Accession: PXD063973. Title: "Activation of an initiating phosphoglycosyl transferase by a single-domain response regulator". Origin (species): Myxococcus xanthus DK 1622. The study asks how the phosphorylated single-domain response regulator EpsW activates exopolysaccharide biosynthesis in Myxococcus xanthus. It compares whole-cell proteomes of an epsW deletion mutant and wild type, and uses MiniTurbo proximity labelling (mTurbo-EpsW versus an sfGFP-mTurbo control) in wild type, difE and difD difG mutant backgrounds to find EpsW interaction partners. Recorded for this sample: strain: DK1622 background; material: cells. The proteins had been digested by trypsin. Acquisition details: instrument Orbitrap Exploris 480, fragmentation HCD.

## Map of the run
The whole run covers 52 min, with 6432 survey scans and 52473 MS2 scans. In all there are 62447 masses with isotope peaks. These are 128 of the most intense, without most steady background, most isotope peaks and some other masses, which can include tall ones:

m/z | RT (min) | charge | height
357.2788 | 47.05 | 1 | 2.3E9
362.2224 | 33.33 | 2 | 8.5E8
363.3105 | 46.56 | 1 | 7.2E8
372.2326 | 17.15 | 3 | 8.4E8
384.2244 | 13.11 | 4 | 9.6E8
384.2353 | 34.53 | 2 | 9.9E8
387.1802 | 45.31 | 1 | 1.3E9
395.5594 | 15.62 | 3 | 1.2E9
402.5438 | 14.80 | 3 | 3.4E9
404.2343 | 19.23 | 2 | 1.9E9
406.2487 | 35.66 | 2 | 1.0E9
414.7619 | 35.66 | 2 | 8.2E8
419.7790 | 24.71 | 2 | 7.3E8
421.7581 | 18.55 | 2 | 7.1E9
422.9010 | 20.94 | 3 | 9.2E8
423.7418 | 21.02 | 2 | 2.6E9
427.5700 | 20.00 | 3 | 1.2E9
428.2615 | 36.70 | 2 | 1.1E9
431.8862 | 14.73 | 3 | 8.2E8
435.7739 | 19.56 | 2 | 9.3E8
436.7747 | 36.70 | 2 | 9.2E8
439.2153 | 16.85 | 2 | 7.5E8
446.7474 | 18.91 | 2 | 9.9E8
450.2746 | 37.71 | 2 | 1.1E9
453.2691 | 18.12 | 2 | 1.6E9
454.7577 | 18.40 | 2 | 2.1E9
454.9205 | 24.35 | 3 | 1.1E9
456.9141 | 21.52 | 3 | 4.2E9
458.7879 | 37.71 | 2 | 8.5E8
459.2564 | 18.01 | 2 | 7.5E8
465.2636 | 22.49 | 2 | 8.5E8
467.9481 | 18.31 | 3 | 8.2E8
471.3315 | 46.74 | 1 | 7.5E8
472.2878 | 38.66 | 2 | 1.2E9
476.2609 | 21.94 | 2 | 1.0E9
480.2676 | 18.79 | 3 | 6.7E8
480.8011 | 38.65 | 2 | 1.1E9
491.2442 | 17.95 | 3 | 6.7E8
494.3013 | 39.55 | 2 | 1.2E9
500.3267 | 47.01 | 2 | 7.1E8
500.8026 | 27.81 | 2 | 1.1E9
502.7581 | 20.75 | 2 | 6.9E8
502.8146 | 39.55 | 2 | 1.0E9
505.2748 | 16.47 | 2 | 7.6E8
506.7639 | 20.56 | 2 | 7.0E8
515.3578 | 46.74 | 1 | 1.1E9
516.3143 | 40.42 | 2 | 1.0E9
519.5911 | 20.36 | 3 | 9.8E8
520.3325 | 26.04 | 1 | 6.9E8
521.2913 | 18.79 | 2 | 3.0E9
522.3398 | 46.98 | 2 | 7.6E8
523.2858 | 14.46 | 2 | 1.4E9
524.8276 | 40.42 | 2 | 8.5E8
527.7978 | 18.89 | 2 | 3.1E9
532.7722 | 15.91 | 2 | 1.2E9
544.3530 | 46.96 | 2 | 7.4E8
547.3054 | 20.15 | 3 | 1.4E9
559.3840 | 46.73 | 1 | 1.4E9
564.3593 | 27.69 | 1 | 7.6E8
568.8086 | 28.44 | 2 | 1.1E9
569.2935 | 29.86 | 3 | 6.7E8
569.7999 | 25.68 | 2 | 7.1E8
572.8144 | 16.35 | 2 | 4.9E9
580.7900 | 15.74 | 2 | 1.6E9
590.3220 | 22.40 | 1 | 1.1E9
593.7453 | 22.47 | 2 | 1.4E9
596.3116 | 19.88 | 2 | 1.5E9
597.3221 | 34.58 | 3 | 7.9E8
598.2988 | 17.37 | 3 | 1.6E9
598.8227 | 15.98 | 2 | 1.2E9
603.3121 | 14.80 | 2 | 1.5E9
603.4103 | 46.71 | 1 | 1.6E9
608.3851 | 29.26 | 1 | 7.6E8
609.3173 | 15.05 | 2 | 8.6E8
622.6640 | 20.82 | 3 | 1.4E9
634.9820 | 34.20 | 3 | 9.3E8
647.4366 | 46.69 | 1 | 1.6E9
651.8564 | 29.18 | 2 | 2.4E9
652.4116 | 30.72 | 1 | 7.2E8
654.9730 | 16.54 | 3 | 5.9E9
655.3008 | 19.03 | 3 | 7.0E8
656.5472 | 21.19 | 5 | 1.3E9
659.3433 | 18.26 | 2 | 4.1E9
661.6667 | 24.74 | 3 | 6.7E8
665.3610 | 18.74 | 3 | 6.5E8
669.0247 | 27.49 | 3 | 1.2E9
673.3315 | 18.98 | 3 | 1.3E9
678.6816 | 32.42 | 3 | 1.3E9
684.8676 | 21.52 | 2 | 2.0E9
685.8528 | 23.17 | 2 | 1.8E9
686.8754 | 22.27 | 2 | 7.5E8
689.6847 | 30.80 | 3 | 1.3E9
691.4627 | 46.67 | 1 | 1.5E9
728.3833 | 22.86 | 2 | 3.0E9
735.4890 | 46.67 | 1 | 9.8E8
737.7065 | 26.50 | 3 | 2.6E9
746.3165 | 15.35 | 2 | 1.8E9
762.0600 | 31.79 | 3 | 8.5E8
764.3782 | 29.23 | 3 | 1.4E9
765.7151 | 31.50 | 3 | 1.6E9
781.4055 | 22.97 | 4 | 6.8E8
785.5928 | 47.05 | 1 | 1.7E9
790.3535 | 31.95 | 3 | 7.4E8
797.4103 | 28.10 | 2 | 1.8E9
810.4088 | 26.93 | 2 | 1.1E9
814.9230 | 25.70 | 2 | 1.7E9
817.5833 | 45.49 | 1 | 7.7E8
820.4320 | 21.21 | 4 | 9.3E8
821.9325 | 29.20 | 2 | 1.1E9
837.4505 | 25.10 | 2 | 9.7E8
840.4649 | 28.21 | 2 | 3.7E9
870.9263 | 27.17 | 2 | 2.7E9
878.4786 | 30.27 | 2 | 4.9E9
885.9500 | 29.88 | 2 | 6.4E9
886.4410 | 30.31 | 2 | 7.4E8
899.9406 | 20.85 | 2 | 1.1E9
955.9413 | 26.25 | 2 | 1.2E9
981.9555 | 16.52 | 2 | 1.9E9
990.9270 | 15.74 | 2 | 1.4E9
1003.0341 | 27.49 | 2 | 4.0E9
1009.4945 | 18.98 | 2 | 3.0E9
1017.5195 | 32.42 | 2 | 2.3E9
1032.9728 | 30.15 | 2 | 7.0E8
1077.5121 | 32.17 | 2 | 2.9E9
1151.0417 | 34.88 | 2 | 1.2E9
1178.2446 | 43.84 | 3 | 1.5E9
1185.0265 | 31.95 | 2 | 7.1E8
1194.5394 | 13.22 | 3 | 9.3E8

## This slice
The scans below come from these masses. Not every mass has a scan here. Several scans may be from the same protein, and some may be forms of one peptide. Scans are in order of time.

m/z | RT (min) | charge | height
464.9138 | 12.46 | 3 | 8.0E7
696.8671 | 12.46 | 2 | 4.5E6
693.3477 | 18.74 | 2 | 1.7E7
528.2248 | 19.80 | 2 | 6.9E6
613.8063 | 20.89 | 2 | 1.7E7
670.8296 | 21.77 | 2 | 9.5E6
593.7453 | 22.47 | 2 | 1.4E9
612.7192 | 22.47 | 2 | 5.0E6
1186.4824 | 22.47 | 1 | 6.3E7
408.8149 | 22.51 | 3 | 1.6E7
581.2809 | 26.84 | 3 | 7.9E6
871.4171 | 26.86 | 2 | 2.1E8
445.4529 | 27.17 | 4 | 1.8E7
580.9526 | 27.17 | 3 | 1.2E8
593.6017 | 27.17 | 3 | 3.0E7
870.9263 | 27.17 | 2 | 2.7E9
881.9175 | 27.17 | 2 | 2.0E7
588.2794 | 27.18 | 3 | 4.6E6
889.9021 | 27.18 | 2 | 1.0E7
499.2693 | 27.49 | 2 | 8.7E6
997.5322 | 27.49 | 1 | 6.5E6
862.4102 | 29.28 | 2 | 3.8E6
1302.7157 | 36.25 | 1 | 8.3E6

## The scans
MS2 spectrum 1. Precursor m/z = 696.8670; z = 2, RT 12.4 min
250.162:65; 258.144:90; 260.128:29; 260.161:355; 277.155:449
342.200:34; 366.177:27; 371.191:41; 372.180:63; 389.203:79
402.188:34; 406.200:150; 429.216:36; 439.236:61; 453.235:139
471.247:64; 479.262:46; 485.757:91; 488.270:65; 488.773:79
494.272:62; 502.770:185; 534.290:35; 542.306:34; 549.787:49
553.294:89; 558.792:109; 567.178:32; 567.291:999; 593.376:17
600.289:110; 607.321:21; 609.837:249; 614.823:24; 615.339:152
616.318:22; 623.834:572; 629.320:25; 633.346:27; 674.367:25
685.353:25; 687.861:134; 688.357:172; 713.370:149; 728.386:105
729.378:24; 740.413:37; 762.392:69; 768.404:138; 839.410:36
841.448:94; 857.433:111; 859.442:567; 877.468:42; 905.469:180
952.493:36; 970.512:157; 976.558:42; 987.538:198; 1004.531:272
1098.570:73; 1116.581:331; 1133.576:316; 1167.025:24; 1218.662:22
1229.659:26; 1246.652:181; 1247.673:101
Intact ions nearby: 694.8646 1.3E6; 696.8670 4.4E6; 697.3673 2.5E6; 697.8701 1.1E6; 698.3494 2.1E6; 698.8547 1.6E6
Identified fragments: 258.144 is internal EK, 260.161 is y2, 277.155 is b2, 342.200 is internal VEI, 366.177 is internal HVE, 371.191 is y3-H2O, 372.180 is y3-NH3, 389.203 is y3, 406.200 is b3, 453.235 is b7++, 471.247 is y4-NH3, 479.262 is internal HVEI, 485.757 is y8-NH3++, 488.270 is y4, 494.272 is y8++, 502.770 is b8++, 534.290 is b4, 549.787 is y9-H2O++, 558.792 is y9++, 567.291 is b9++, 600.289 is internal PHHVE, 607.321 is y5-H2O, 614.823 is b10-H2O++, 615.339 is y10++, 623.834 is b10++, 687.861 is p-H2O++, 688.357 is p-NH3++, 713.370 is internal PHHVEI, 740.413 is a6, 762.392 is y6, 768.404 is b6, 859.442 is y7, 877.468 is a7, 905.469 is b7, 970.512 is y8-NH3, 987.538 is y8, 1004.531 is b8, 1098.570 is y9-H2O, 1116.581 is y9, 1133.576 is b9, 1218.662 is a10, 1229.659 is y10, 1246.652 is b10
Best hit: YLEKPHHVEIQ
Conf.: almost certain
From: Propionyl-CoA carboxylase, alpha subunit (pccA, Q1DDA2)

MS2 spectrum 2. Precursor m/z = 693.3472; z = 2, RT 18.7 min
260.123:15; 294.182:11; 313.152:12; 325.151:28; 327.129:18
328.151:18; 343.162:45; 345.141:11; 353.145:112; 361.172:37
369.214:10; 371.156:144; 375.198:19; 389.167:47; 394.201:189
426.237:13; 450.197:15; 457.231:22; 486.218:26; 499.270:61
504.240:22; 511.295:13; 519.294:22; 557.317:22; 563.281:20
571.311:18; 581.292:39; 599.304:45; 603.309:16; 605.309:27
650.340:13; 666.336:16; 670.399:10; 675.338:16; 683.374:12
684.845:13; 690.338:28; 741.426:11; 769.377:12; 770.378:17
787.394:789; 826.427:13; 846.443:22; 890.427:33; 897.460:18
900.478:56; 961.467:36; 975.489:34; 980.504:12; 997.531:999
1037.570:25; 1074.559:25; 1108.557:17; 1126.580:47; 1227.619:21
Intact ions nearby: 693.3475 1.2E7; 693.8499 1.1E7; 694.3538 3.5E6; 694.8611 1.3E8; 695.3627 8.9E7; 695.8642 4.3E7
Identified fragments: 260.123 is b3, 328.151 is internal TEP, 361.172 is a4, 371.156 is b4-H2O, 375.198 is y3, 389.167 is b4, 394.201 is y7++, 486.218 is b5, 499.270 is y9++, 504.240 is y4, 571.311 is a6, 581.292 is b6-H2O, 599.304 is b6, 603.309 is y5, 605.309 is y11-H2O++, 690.338 is y6, 769.377 is y7-H2O, 787.394 is y7, 900.478 is y8, 980.504 is y9-NH3, 997.531 is y9, 1108.557 is y10-H2O, 1126.580 is y10, 1227.619 is y11
Best hit: GTTEPIPSVEEAR
Conf.: almost certain
From: Propionyl-CoA carboxylase, alpha subunit (pccA, Q1DDA2)

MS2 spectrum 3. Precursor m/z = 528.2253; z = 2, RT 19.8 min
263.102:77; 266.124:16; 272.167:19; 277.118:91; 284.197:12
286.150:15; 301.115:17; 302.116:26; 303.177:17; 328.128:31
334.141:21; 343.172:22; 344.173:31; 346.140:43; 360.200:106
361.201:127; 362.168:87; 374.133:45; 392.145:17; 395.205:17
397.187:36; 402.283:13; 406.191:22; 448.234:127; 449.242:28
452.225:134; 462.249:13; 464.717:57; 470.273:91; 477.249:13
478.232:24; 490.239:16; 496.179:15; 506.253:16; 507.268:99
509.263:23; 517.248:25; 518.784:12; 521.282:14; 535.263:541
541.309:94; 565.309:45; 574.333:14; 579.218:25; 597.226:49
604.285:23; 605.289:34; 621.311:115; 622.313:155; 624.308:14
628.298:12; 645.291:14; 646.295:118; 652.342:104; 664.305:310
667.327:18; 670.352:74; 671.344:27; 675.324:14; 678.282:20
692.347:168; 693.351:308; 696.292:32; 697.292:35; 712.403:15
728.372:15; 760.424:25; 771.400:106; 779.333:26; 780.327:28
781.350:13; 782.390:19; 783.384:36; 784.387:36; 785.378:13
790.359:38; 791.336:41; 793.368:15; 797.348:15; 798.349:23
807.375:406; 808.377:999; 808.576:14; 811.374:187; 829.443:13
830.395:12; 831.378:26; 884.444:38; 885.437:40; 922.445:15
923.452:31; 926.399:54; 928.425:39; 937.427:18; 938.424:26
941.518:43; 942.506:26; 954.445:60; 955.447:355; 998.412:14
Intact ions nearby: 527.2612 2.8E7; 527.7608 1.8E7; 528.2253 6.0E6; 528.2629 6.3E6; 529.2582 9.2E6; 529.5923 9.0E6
Identified fragments: 344.173 is y2-NH3, 361.201 is y2, 374.133 is b3-H2O, 392.145 is b3, 397.187 is y6-H2O++, 406.191 is y6++, 448.234 is y3, 517.248 is y4-H2O, 535.263 is y4, 646.295 is y5-H2O, 664.305 is y5, 793.368 is y6-H2O, 811.374 is y6, 926.399 is y7
Best hit: EDFESSWR
Conf.: almost certain
From: Propionyl-CoA carboxylase, alpha subunit (pccA, Q1DDA2)

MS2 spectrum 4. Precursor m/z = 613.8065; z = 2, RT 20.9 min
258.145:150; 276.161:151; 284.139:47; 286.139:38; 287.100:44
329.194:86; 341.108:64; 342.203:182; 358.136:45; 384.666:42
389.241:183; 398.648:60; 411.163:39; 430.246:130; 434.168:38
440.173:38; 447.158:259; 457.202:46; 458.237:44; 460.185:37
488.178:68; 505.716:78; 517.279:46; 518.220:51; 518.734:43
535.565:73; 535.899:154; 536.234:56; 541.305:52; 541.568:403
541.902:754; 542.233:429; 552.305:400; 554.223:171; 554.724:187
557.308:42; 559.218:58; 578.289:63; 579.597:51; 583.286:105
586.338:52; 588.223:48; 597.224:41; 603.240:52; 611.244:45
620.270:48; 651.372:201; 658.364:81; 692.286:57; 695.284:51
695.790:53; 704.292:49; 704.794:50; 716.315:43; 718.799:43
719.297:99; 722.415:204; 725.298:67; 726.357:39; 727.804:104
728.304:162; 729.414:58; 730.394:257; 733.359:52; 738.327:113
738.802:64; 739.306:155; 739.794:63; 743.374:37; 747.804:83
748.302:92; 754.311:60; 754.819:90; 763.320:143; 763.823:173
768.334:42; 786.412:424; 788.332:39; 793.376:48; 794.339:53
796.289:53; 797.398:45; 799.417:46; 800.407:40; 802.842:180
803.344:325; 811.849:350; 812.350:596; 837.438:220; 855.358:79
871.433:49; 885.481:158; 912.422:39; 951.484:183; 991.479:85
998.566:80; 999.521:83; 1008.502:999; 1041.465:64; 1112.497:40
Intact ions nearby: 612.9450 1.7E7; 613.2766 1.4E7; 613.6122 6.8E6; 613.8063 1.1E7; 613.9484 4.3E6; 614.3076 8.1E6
Identified fragments: 258.145 is y2-H2O, 286.139 is internal DAV, 287.100 is internal GND, 358.136 is internal GNDA, 389.241 is y3, 434.168 is internal FGND, 488.178 is b5-NH3, 552.305 is y4, 559.218 is b6-NH3, 578.289 is y10++, 651.372 is y5, 722.415 is y6, 837.438 is y7, 951.484 is y8, 991.479 is y9-NH3, 1008.502 is y9
Best hit: AFGNDAVYIEK
Conf.: almost certain
From: Propionyl-CoA carboxylase, alpha subunit (pccA, Q1DDA2)

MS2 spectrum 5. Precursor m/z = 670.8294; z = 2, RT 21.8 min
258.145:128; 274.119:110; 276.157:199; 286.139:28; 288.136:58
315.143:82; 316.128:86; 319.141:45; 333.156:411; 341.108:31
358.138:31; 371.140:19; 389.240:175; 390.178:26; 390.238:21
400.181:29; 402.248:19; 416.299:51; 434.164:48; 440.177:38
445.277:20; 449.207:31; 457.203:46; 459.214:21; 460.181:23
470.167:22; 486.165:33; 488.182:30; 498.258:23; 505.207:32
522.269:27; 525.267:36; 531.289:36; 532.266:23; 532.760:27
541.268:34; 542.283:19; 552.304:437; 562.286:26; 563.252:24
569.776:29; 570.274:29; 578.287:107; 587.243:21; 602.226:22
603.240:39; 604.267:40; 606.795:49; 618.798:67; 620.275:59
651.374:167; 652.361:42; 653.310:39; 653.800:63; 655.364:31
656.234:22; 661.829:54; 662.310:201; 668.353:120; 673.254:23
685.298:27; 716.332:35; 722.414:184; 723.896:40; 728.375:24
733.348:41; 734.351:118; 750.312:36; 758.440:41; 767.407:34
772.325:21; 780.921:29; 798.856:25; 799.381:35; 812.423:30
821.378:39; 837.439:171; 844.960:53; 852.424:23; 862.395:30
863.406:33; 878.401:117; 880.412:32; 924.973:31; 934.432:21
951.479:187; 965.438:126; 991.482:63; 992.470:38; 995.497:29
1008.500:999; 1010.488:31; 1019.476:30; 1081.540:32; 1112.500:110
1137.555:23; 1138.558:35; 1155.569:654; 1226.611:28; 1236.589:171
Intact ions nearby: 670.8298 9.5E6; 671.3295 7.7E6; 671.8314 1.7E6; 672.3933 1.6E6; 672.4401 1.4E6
Compared with scan 4, this peptide measures about 114.05 Da heavier. Recurring here: that scan's y3, y4, y5, y6, y7, y8, y9 and y10++.
Identified fragments: 258.145 is y2-H2O, 276.157 is y2, 286.139 is internal DAV, 315.143 is b3-H2O, 316.128 is b3-NH3, 319.141 is internal FGN, 333.156 is b3, 358.138 is internal GNDA, 389.240 is y3, 390.178 is b4, 400.181 is internal NDAV, 434.164 is internal FGND, 449.207 is internal DAVY, 552.304 is y4, 569.776 is y10-NH3++, 570.274 is y10-NH3++ isotope, 578.287 is y10++, 602.226 is b6-NH3, 651.374 is y5, 661.829 is p-H2O++, 662.310 is p-NH3++, 673.254 is b7-NH3, 722.414 is y6, 772.325 is b8-NH3, 837.439 is y7, 951.479 is y8, 991.482 is y9-NH3, 1008.500 is y9, 1137.555 is y10-H2O, 1155.569 is y10, 1226.611 is y11
Best hit: NAFGNDAVYIEK
Conf.: almost certain
From: Propionyl-CoA carboxylase, alpha subunit (pccA, Q1DDA2)

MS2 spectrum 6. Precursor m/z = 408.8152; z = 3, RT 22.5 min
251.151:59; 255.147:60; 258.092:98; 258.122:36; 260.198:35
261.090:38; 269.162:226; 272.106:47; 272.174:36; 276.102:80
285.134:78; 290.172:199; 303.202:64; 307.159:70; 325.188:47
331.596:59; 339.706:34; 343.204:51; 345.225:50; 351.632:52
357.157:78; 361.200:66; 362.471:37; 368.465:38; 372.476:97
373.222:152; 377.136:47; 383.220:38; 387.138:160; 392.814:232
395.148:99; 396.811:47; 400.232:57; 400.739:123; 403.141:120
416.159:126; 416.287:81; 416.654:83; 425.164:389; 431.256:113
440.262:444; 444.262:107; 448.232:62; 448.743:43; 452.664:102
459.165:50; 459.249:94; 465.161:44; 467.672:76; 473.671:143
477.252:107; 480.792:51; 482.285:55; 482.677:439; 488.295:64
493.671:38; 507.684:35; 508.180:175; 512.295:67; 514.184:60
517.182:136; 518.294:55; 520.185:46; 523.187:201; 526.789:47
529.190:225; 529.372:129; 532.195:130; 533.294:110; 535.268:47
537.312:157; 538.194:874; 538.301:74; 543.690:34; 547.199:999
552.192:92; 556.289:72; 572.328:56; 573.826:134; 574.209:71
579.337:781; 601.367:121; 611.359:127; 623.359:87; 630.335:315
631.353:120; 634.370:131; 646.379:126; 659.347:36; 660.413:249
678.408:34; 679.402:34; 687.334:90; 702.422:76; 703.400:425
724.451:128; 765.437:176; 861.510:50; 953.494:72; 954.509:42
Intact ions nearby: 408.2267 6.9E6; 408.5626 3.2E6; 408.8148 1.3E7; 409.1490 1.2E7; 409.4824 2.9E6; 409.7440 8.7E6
Compared with scan 3, this peptide measures about 168.99 Da heavier. The peaks in common include scan 3's y2, y3 and y4.
Identified fragments: 261.090 is b2, 351.632 is y5++, 361.200 is y2, 403.141 is p-NH3+++, 416.159 is y6-H2O++, 416.654 is y6-NH3++, 425.164 is y6++, 448.232 is y3, 473.671 is y7-H2O++, 482.677 is y7++, 523.187 is b4, 535.268 is y4, 538.194 is y8-H2O++, 547.199 is y8++
Best hit: MEDFESSWR with a calcium ion in place of two protons (+37.947 Da); the site is not settled
Conf.: highly likely
From: Propionyl-CoA carboxylase, alpha subunit (pccA, Q1DDA2)

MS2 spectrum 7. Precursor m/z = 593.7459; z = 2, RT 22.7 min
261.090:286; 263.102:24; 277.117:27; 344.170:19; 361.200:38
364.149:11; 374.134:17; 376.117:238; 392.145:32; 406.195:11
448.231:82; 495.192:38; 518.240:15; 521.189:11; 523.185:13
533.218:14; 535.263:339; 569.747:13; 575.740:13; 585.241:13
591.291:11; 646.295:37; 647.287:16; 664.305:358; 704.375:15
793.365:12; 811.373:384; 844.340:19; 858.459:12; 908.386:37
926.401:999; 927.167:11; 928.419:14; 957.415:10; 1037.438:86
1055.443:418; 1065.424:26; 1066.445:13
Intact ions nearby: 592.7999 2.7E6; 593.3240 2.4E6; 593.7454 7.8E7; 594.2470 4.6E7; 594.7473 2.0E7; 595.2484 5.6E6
Against scan 6, this peptide measures about 37.95 Da lighter. The peaks in common include scan 6's b2, b4, y2, y3 and y4. Shifted by that mass, divided by the ion's charge: that scan's y6++ to 406.195.
Identified fragments: 261.090 is b2, 263.102 is internal DF, 277.117 is internal FE, 344.170 is y2-NH3, 361.200 is y2, 364.149 is internal FES, 374.134 is internal EDF-H2O, 376.117 is b3, 392.145 is internal EDF, 406.195 is y6++, 448.231 is y3, 495.192 is a4, 518.240 is y4-NH3, 521.189 is internal EDFE, 523.185 is b4, 535.263 is y4, 646.295 is y5-H2O, 664.305 is y5, 793.365 is y6-H2O, 811.373 is y6, 908.386 is y7-H2O, 926.401 is y7, 1037.438 is y8-H2O, 1055.443 is y8
Best hit: MEDFESSWR
Conf.: almost certain
From: Propionyl-CoA carboxylase, alpha subunit (pccA, Q1DDA2)

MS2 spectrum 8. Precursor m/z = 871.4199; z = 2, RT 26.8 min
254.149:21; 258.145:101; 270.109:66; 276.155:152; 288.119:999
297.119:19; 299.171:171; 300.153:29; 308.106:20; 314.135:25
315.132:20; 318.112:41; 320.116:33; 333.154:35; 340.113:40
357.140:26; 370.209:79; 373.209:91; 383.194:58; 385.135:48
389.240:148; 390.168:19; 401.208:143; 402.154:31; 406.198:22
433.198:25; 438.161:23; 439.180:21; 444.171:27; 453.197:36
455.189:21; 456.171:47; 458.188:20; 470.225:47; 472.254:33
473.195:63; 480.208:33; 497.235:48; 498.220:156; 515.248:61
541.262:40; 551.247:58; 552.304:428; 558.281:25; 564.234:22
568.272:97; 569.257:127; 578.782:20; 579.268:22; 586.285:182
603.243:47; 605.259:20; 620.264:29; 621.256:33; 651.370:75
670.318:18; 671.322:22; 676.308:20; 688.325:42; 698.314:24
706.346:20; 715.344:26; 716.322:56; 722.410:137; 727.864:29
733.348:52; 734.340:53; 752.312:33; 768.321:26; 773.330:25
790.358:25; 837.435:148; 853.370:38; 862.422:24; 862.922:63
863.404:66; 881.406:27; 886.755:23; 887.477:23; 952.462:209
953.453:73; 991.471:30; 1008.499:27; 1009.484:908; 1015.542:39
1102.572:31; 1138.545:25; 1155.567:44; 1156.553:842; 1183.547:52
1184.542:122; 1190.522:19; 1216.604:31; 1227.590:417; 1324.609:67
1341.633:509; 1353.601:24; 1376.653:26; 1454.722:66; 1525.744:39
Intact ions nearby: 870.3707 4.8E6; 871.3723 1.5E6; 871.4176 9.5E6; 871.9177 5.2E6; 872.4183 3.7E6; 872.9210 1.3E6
Against scan 5, this peptide measures about 401.18 Da heavier. Shared peaks include scan 5's y2, y3, y4, y5, y6 and y7.
Identified fragments: 258.145 is y2-H2O, 270.109 is b3-H2O, 276.155 is y2, 288.119 is b3, 299.171 is internal ALN, 333.154 is internal NAF, 370.209 is internal ALNA, 373.209 is a4, 383.194 is b4-H2O, 389.240 is y3, 401.208 is b4, 406.198 is internal YIE, 497.235 is b5-H2O, 498.220 is b5-NH3, 515.248 is b5, 552.304 is y4, 568.272 is b6-H2O, 569.257 is b6-NH3, 578.782 is y10++, 586.285 is b6, 651.370 is y5, 671.322 is y12++, 715.344 is b7-H2O, 716.322 is b7-NH3, 722.410 is y6, 727.864 is y13++, 733.348 is b7, 837.435 is y7, 862.422 is p-H2O++, 952.462 is y8, 991.471 is y9-H2O, 1009.484 is y9, 1138.545 is y10-H2O, 1156.553 is y10, 1190.522 is b12, 1227.590 is y11, 1324.609 is y12-NH3, 1341.633 is y12, 1353.601 is b13, 1454.722 is y13, 1525.744 is y14
Best hit: SEALNAFGN(deam)DAVYIEK
Conf.: almost certain
From: Propionyl-CoA carboxylase, alpha subunit (pccA, Q1DDA2)

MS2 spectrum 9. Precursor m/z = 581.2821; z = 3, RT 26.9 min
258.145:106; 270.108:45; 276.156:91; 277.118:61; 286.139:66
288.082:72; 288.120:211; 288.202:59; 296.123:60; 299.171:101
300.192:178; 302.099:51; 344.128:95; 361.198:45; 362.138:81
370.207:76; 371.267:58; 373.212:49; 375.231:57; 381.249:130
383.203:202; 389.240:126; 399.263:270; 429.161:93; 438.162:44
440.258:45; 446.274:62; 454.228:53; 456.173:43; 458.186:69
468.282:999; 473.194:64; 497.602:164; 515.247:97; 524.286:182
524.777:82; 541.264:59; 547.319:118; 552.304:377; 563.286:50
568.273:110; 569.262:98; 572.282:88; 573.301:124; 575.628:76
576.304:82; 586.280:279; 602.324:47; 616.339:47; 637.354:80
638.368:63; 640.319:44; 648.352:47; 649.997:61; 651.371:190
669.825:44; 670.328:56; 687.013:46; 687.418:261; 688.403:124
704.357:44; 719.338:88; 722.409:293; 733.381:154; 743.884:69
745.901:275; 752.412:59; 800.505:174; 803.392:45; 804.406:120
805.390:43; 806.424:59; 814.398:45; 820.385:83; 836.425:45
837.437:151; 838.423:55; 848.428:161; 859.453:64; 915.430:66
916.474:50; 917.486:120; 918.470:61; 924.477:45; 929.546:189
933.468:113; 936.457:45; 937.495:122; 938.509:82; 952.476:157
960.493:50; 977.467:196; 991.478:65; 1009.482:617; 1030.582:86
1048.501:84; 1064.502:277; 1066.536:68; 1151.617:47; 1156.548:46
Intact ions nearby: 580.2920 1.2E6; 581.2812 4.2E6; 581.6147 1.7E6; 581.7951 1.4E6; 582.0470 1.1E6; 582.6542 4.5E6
Same neutral mass as scan 8, at another charge and at about the same time. Recurring here: that scan's y2, y3, y4, y5, y6, y7, y9 and y10.
Identified fragments: 258.145 is y2-H2O, 270.108 is b3-H2O, 276.156 is y2, 286.139 is internal DAV, 288.082 is internal GN(deam)D, 288.120 is b3, 299.171 is internal ALN, 302.099 is internal N(deam)DA, 370.207 is internal ALNA, 389.240 is y3, 515.247 is b5, 552.304 is y4, 568.273 is b6-H2O, 569.262 is b6-NH3, 586.280 is b6, 651.371 is y5, 722.409 is y6, 837.437 is y7, 991.478 is y9-H2O, 1009.482 is y9, 1156.548 is y10
Best hit: SEALNAFGN(deam)DAVYIEK
Conf.: almost certain
From: Propionyl-CoA carboxylase, alpha subunit (pccA, Q1DDA2)

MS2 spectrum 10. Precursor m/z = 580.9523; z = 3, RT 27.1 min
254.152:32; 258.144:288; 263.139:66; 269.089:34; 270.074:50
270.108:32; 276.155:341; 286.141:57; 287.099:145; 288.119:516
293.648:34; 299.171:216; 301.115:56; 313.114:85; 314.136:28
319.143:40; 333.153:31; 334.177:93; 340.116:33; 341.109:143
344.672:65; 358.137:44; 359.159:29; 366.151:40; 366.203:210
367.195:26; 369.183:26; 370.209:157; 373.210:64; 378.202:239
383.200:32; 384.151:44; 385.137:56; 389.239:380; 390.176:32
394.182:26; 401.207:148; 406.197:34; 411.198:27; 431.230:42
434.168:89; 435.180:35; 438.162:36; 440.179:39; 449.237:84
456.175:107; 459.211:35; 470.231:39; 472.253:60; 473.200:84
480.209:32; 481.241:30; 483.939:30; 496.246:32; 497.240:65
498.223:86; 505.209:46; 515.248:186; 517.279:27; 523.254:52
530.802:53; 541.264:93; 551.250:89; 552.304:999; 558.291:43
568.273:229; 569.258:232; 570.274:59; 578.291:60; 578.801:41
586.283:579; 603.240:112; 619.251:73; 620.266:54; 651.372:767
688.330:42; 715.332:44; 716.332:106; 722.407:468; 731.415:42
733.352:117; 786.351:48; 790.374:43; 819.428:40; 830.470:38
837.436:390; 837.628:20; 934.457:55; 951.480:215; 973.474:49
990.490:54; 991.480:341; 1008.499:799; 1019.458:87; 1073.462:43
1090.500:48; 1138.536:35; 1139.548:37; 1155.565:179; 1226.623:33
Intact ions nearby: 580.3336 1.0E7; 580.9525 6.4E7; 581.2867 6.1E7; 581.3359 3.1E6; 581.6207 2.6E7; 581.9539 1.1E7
Compared with scan 9, the neutral mass is about 0.99 Da lighter. The peaks in common include that scan's b5, b6, y2, y3, y4, y5, y6 and y7. Moved by the same mass: that scan's y9 to 1008.499, y10 to 1155.565.
Identified fragments: 258.144 is y2-H2O, 263.139 is internal VY, 270.108 is b3-H2O, 276.155 is y2, 286.141 is internal DAV, 287.099 is internal GND, 288.119 is b3, 299.171 is internal ALN, 301.115 is internal NDA, 319.143 is internal FGN, 334.177 is internal AVY, 358.137 is internal GNDA, 370.209 is internal ALNA, 373.210 is a4, 389.239 is y3, 390.176 is internal NAFG, 401.207 is b4, 406.197 is internal YIE, 434.168 is internal FGND, 496.246 is y9-NH3++, 497.240 is b5-H2O, 498.223 is b5-NH3, 515.248 is b5, 552.304 is y4, 558.291 is a6, 568.273 is b6-H2O, 569.258 is b6-NH3, 578.291 is y10++, 586.283 is b6, 651.372 is y5, 716.332 is b7-NH3, 722.407 is y6, 733.352 is b7, 790.374 is b8, 819.428 is y7-H2O, 837.436 is y7, 934.457 is y8-NH3, 951.480 is y8, 990.490 is y9-H2O, 991.480 is y9-NH3, 1008.499 is y9, 1073.462 is b11-NH3, 1138.536 is y10-NH3, 1139.548 is y10-NH3 isotope, 1155.565 is y10
Best hit: SEALNAFGNDAVYIEK
Conf.: almost certain
From: Propionyl-CoA carboxylase, alpha subunit (pccA, Q1DDA2)

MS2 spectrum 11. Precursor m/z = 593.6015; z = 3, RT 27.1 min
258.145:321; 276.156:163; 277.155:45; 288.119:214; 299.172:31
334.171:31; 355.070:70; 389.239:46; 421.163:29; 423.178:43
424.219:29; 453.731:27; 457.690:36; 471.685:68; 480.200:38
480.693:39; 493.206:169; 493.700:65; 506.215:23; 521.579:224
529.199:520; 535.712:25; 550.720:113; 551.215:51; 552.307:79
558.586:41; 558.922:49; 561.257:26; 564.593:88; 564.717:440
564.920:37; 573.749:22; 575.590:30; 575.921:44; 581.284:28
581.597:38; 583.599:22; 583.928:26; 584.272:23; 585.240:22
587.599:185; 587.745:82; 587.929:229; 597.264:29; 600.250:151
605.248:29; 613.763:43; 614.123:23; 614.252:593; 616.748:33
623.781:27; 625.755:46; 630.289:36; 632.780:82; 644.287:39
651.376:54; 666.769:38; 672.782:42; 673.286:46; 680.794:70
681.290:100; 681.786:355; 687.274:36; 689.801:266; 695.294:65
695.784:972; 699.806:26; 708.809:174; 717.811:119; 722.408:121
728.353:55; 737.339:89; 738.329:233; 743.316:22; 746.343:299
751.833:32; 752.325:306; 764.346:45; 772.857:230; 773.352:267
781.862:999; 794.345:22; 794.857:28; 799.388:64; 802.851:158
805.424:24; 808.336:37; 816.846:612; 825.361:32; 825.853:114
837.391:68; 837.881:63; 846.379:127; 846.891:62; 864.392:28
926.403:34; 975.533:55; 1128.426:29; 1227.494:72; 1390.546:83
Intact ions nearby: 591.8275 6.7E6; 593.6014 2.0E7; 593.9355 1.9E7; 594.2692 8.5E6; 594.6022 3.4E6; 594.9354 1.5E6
Compared with scan 10, the neutral mass is about 37.95 Da heavier. Recurring here: scan 10's b3, y2, y3, y4, y5 and y6. Moved by the same mass, divided by the ion's charge: that scan's y10++ to 597.264.
Identified fragments: 258.145 is y2-H2O, 276.156 is y2, 288.119 is b3, 299.172 is internal ALN, 389.239 is y3, 521.579 is y14+++, 552.307 is y4, 564.593 is y15+++, 587.599 is p-H2O+++, 587.929 is p-NH3+++, 597.264 is y10++, 632.780 is y11++, 651.376 is y5, 680.794 is y12-H2O++, 681.290 is y12-NH3++, 689.801 is y12++, 722.408 is y6, 737.339 is y13-H2O++, 746.343 is y13++, 772.857 is y14-H2O++, 773.352 is b8-NH3, 781.862 is y14++, 846.379 is y15++, 1128.426 is b11, 1227.494 is b12
Best hit: SEALNAFGNDAVYIEK, carrying a calcium ion in place of two protons (+37.947 Da) at an undetermined site
Conf.: highly likely
From: Propionyl-CoA carboxylase, alpha subunit (pccA, Q1DDA2)

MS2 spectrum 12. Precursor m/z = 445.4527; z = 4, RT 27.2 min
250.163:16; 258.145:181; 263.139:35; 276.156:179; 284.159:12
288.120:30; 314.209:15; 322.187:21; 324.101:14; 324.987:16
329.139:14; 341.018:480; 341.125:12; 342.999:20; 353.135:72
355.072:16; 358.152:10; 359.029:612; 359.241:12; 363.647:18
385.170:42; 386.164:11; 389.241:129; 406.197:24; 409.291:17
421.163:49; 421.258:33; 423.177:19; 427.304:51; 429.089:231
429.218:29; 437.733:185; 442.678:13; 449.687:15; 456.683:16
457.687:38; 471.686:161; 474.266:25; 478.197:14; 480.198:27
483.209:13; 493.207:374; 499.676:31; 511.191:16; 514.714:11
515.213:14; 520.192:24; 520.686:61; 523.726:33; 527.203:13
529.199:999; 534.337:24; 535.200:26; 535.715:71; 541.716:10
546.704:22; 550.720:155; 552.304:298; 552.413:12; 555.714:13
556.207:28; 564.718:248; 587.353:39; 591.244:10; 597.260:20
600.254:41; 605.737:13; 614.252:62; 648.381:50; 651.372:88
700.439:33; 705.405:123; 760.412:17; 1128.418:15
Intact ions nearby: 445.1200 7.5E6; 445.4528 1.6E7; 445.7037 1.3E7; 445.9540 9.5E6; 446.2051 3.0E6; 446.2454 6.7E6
Identified fragments: 258.145 is y2-H2O, 276.156 is y2, 288.120 is b3, 389.241 is y3, 515.213 is y9-NH3++, 523.726 is y9++, 552.304 is y4, 597.260 is y10++, 651.372 is y5, 1128.418 is b11
Best hit: SEALNAFGNDAVYIEK, carrying a calcium ion in place of two protons (+37.947 Da) at an undetermined site
Conf.: about even
From: Propionyl-CoA carboxylase, alpha subunit (pccA, Q1DDA2), if the peptide is right

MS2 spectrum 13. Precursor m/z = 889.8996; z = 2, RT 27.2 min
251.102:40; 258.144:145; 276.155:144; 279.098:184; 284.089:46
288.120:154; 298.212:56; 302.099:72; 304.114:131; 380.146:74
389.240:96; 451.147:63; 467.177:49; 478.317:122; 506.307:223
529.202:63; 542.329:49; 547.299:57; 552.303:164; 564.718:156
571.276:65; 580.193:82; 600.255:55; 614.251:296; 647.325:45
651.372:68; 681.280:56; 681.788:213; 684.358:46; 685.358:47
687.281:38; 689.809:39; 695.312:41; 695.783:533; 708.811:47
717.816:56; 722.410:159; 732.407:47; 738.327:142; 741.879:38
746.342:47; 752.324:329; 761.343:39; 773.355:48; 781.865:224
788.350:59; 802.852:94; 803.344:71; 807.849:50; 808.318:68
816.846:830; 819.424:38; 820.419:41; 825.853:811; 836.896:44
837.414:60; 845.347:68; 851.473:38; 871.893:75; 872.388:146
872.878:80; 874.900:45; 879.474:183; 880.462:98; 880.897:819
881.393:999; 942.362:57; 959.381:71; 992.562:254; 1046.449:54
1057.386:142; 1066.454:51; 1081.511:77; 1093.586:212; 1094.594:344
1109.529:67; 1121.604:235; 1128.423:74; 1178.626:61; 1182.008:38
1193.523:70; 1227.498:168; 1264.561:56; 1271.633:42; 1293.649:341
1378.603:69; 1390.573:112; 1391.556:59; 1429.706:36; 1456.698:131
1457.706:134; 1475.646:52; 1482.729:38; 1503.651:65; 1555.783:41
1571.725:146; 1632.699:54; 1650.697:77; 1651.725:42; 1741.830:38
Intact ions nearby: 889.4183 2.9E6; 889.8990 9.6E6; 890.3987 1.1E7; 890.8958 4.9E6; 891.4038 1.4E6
The same neutral mass as scan 11, at another charge and at about the same time. The peaks in common include that scan's y2, y3, y4, y5, y6, y12++, y13++ and y14++.
Identified fragments: 258.144 is y2-H2O, 276.155 is y2, 288.120 is b3, 389.240 is y3, 552.303 is y4, 651.372 is y5, 681.280 is y12-NH3++, 689.809 is y12++, 722.410 is y6, 746.342 is y13++, 773.355 is b8-NH3, 781.865 is y14++, 880.897 is p-H2O++, 881.393 is p-NH3++, 1046.449 is y9, 1057.386 is b10, 1128.423 is b11, 1193.523 is y10, 1227.498 is b12, 1264.561 is y11, 1378.603 is y12, 1390.573 is b13, 1475.646 is a14, 1503.651 is b14, 1632.699 is b15
Best hit: SEALNAFGNDAVYIEK with a calcium ion in place of two protons (+37.947 Da) (unlocalised)
Conf.: highly likely
From: Propionyl-CoA carboxylase, alpha subunit (pccA, Q1DDA2)

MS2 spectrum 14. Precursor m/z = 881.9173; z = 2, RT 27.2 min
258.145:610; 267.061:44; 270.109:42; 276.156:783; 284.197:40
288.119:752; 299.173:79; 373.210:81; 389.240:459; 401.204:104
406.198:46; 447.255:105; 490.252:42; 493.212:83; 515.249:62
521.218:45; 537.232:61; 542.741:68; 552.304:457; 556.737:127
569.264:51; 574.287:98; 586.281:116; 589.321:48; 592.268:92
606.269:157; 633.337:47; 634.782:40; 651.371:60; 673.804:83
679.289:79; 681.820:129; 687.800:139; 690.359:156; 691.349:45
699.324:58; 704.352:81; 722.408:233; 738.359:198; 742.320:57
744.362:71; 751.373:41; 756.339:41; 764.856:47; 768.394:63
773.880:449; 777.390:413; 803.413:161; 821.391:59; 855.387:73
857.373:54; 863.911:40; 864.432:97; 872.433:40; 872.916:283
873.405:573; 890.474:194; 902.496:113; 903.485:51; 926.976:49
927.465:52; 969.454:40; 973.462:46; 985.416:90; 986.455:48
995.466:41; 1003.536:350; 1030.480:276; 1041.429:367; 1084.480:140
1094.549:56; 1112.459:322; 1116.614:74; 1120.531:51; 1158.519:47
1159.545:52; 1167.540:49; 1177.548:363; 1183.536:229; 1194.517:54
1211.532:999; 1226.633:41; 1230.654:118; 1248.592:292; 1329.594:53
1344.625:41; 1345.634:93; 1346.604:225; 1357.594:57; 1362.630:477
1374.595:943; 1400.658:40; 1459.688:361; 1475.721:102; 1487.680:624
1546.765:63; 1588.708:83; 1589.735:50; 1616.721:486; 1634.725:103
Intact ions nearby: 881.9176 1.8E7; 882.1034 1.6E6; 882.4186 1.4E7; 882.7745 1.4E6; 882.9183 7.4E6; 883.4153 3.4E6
Relative to scan 10, this peptide measures about 21.98 Da heavier. Shared peaks include that scan's b4, b5, b6, y2, y3, y4, y5 and y6. Moved by the same mass: that scan's y8 to 973.462, y9 to 1030.480, y10 to 1177.548.
Identified fragments: 258.145 is y2-H2O, 270.109 is b3-H2O, 276.156 is y2, 288.119 is b3, 299.173 is internal ALN, 373.210 is a4, 389.240 is y3, 401.204 is b4, 406.198 is internal YIE, 515.249 is b5, 552.304 is y4, 569.264 is b6-NH3, 586.281 is b6, 651.371 is y5, 681.820 is y12++, 722.408 is y6, 738.359 is y13++, 773.880 is y14++, 872.916 is p-H2O++, 873.405 is p-NH3++, 973.462 is y8, 1030.480 is y9, 1041.429 is b10, 1112.459 is b11, 1159.545 is y10-H2O, 1177.548 is y10, 1183.536 is a12, 1194.517 is b12-NH3, 1211.532 is b12, 1248.592 is y11, 1344.625 is y12-H2O, 1346.604 is a13, 1362.630 is y12, 1374.595 is b13, 1459.688 is a14, 1475.721 is y13, 1487.680 is b14, 1546.765 is y14, 1616.721 is b15
Best hit: SEALNAFGNDAVYIEK with a sodium ion in place of a proton (+21.982 Da) (unlocalised)
Conf.: highly likely
From: Propionyl-CoA carboxylase, alpha subunit (pccA, Q1DDA2)

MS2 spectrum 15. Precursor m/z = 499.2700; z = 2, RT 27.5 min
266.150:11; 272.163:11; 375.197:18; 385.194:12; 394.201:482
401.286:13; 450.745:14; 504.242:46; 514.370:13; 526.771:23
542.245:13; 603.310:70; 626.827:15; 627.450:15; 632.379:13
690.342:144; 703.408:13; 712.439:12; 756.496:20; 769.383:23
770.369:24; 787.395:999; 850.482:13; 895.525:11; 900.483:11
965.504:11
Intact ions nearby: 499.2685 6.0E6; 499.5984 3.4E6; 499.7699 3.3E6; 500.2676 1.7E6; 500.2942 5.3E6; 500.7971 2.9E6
Against scan 2, the neutral mass is about 388.15 Da lighter. Shared peaks include scan 2's y3, y4, y5, y6, y7, y7++ and y8.
Identified fragments: 375.197 is y3, 385.194 is y7-H2O++, 394.201 is y7++, 450.745 is y8++, 504.242 is y4, 542.245 is internal PSVEE, 603.310 is y5, 690.342 is y6, 769.383 is y7-H2O, 770.369 is y7-NH3, 787.395 is y7, 900.483 is y8
Best hit: PIPSVEEAR
Conf.: almost certain
From: Propionyl-CoA carboxylase, alpha subunit (pccA, Q1DDA2)

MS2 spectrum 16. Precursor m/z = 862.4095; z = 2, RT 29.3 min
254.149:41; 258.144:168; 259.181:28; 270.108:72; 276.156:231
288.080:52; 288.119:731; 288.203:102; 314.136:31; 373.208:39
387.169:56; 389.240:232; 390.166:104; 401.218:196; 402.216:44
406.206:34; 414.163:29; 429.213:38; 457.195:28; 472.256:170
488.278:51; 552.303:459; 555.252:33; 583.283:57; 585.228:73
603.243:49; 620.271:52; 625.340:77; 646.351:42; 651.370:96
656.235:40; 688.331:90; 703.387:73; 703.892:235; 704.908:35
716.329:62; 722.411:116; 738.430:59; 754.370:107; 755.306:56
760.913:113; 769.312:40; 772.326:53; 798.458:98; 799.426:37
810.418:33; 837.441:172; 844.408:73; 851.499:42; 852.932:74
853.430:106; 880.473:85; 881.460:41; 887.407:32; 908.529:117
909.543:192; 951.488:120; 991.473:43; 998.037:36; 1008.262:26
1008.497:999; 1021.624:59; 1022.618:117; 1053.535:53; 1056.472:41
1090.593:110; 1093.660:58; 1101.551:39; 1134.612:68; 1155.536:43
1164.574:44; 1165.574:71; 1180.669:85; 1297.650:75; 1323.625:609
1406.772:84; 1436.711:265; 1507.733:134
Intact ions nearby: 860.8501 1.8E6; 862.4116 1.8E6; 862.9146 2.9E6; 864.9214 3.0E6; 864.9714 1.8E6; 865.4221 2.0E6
Relative to scan 10, this peptide measures about 17.03 Da lighter. Shared peaks include scan 10's y2, y3, y4, y5, y6, y7, y8 and y9. Shifted by that mass: scan 10's b7 to 716.329.
Identified fragments: 258.144 is y2-H2O, 270.108 is b3-H2O, 276.156 is y2, 288.119 is b3, 389.240 is y3, 429.213 is internal LN(-nh3)AF, 552.303 is y4, 651.370 is y5, 688.331 is a7, 716.329 is b7, 722.411 is y6, 754.370 is y14++, 837.441 is y7, 887.407 is b9, 951.488 is y8, 991.473 is y9-NH3, 1008.497 is y9, 1323.625 is y12, 1436.711 is y13, 1507.733 is y14
Best hit: SEALN(-nh3)AFGNDAVYIEK
Conf.: more likely than not
From: Propionyl-CoA carboxylase, alpha subunit (pccA, Q1DDA2), if the peptide is right

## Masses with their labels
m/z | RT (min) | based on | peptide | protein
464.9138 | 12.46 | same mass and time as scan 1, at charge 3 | YLEKPHHVEIQ | pccA
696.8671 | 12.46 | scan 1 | YLEKPHHVEIQ | pccA
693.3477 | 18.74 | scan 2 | GTTEPIPSVEEAR | pccA
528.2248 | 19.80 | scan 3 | EDFESSWR | pccA
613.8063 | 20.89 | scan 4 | AFGNDAVYIEK | pccA
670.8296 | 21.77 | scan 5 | NAFGNDAVYIEK | pccA
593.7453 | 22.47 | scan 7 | MEDFESSWR | pccA
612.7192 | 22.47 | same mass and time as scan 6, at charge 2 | MEDFESSWR and a calcium ion in place of two protons (+37.947 Da), position not fixed by the fragments | pccA
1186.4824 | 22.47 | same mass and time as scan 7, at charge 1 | MEDFESSWR | pccA
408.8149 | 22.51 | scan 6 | MEDFESSWR, carrying a calcium ion in place of two protons (+37.947 Da) at an undetermined site | pccA
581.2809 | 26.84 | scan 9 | SEALNAFGN(deam)DAVYIEK | pccA
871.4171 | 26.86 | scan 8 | SEALNAFGN(deam)DAVYIEK | pccA
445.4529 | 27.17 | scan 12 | SEALNAFGNDAVYIEK with a calcium ion in place of two protons (+37.947 Da); the site is not settled (only a guess) | pccA, if the peptide is right
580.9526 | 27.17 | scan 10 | SEALNAFGNDAVYIEK | pccA
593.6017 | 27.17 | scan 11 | SEALNAFGNDAVYIEK with a calcium ion in place of two protons (+37.947 Da); the site is not settled | pccA
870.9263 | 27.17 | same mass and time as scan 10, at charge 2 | SEALNAFGNDAVYIEK | pccA
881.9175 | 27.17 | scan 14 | SEALNAFGNDAVYIEK with a sodium ion in place of a proton (+21.982 Da); the site is not settled | pccA
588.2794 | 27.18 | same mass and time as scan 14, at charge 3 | SEALNAFGNDAVYIEK with a sodium ion in place of a proton (+21.982 Da); the site is not settled | pccA
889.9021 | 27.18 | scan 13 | SEALNAFGNDAVYIEK, carrying a calcium ion in place of two protons (+37.947 Da) at an undetermined site | pccA
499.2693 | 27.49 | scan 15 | PIPSVEEAR | pccA
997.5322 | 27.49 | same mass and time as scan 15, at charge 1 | PIPSVEEAR | pccA
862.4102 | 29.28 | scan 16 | SEALN(-nh3)AFGNDAVYIEK (uncertain) | pccA, if the peptide is right
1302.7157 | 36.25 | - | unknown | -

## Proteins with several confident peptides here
- Scans 1, 2, 3, 4, 5, 6, 7, 8, 9, 10, 11, 13, 14 and 15: 8 peptides of Propionyl-CoA carboxylase, alpha subunit (pccA, Q1DDA2). These scans cover residues 135-147, 176-184 and 188-214 of its 505 residues. Scans 12 and 16 may belong here too.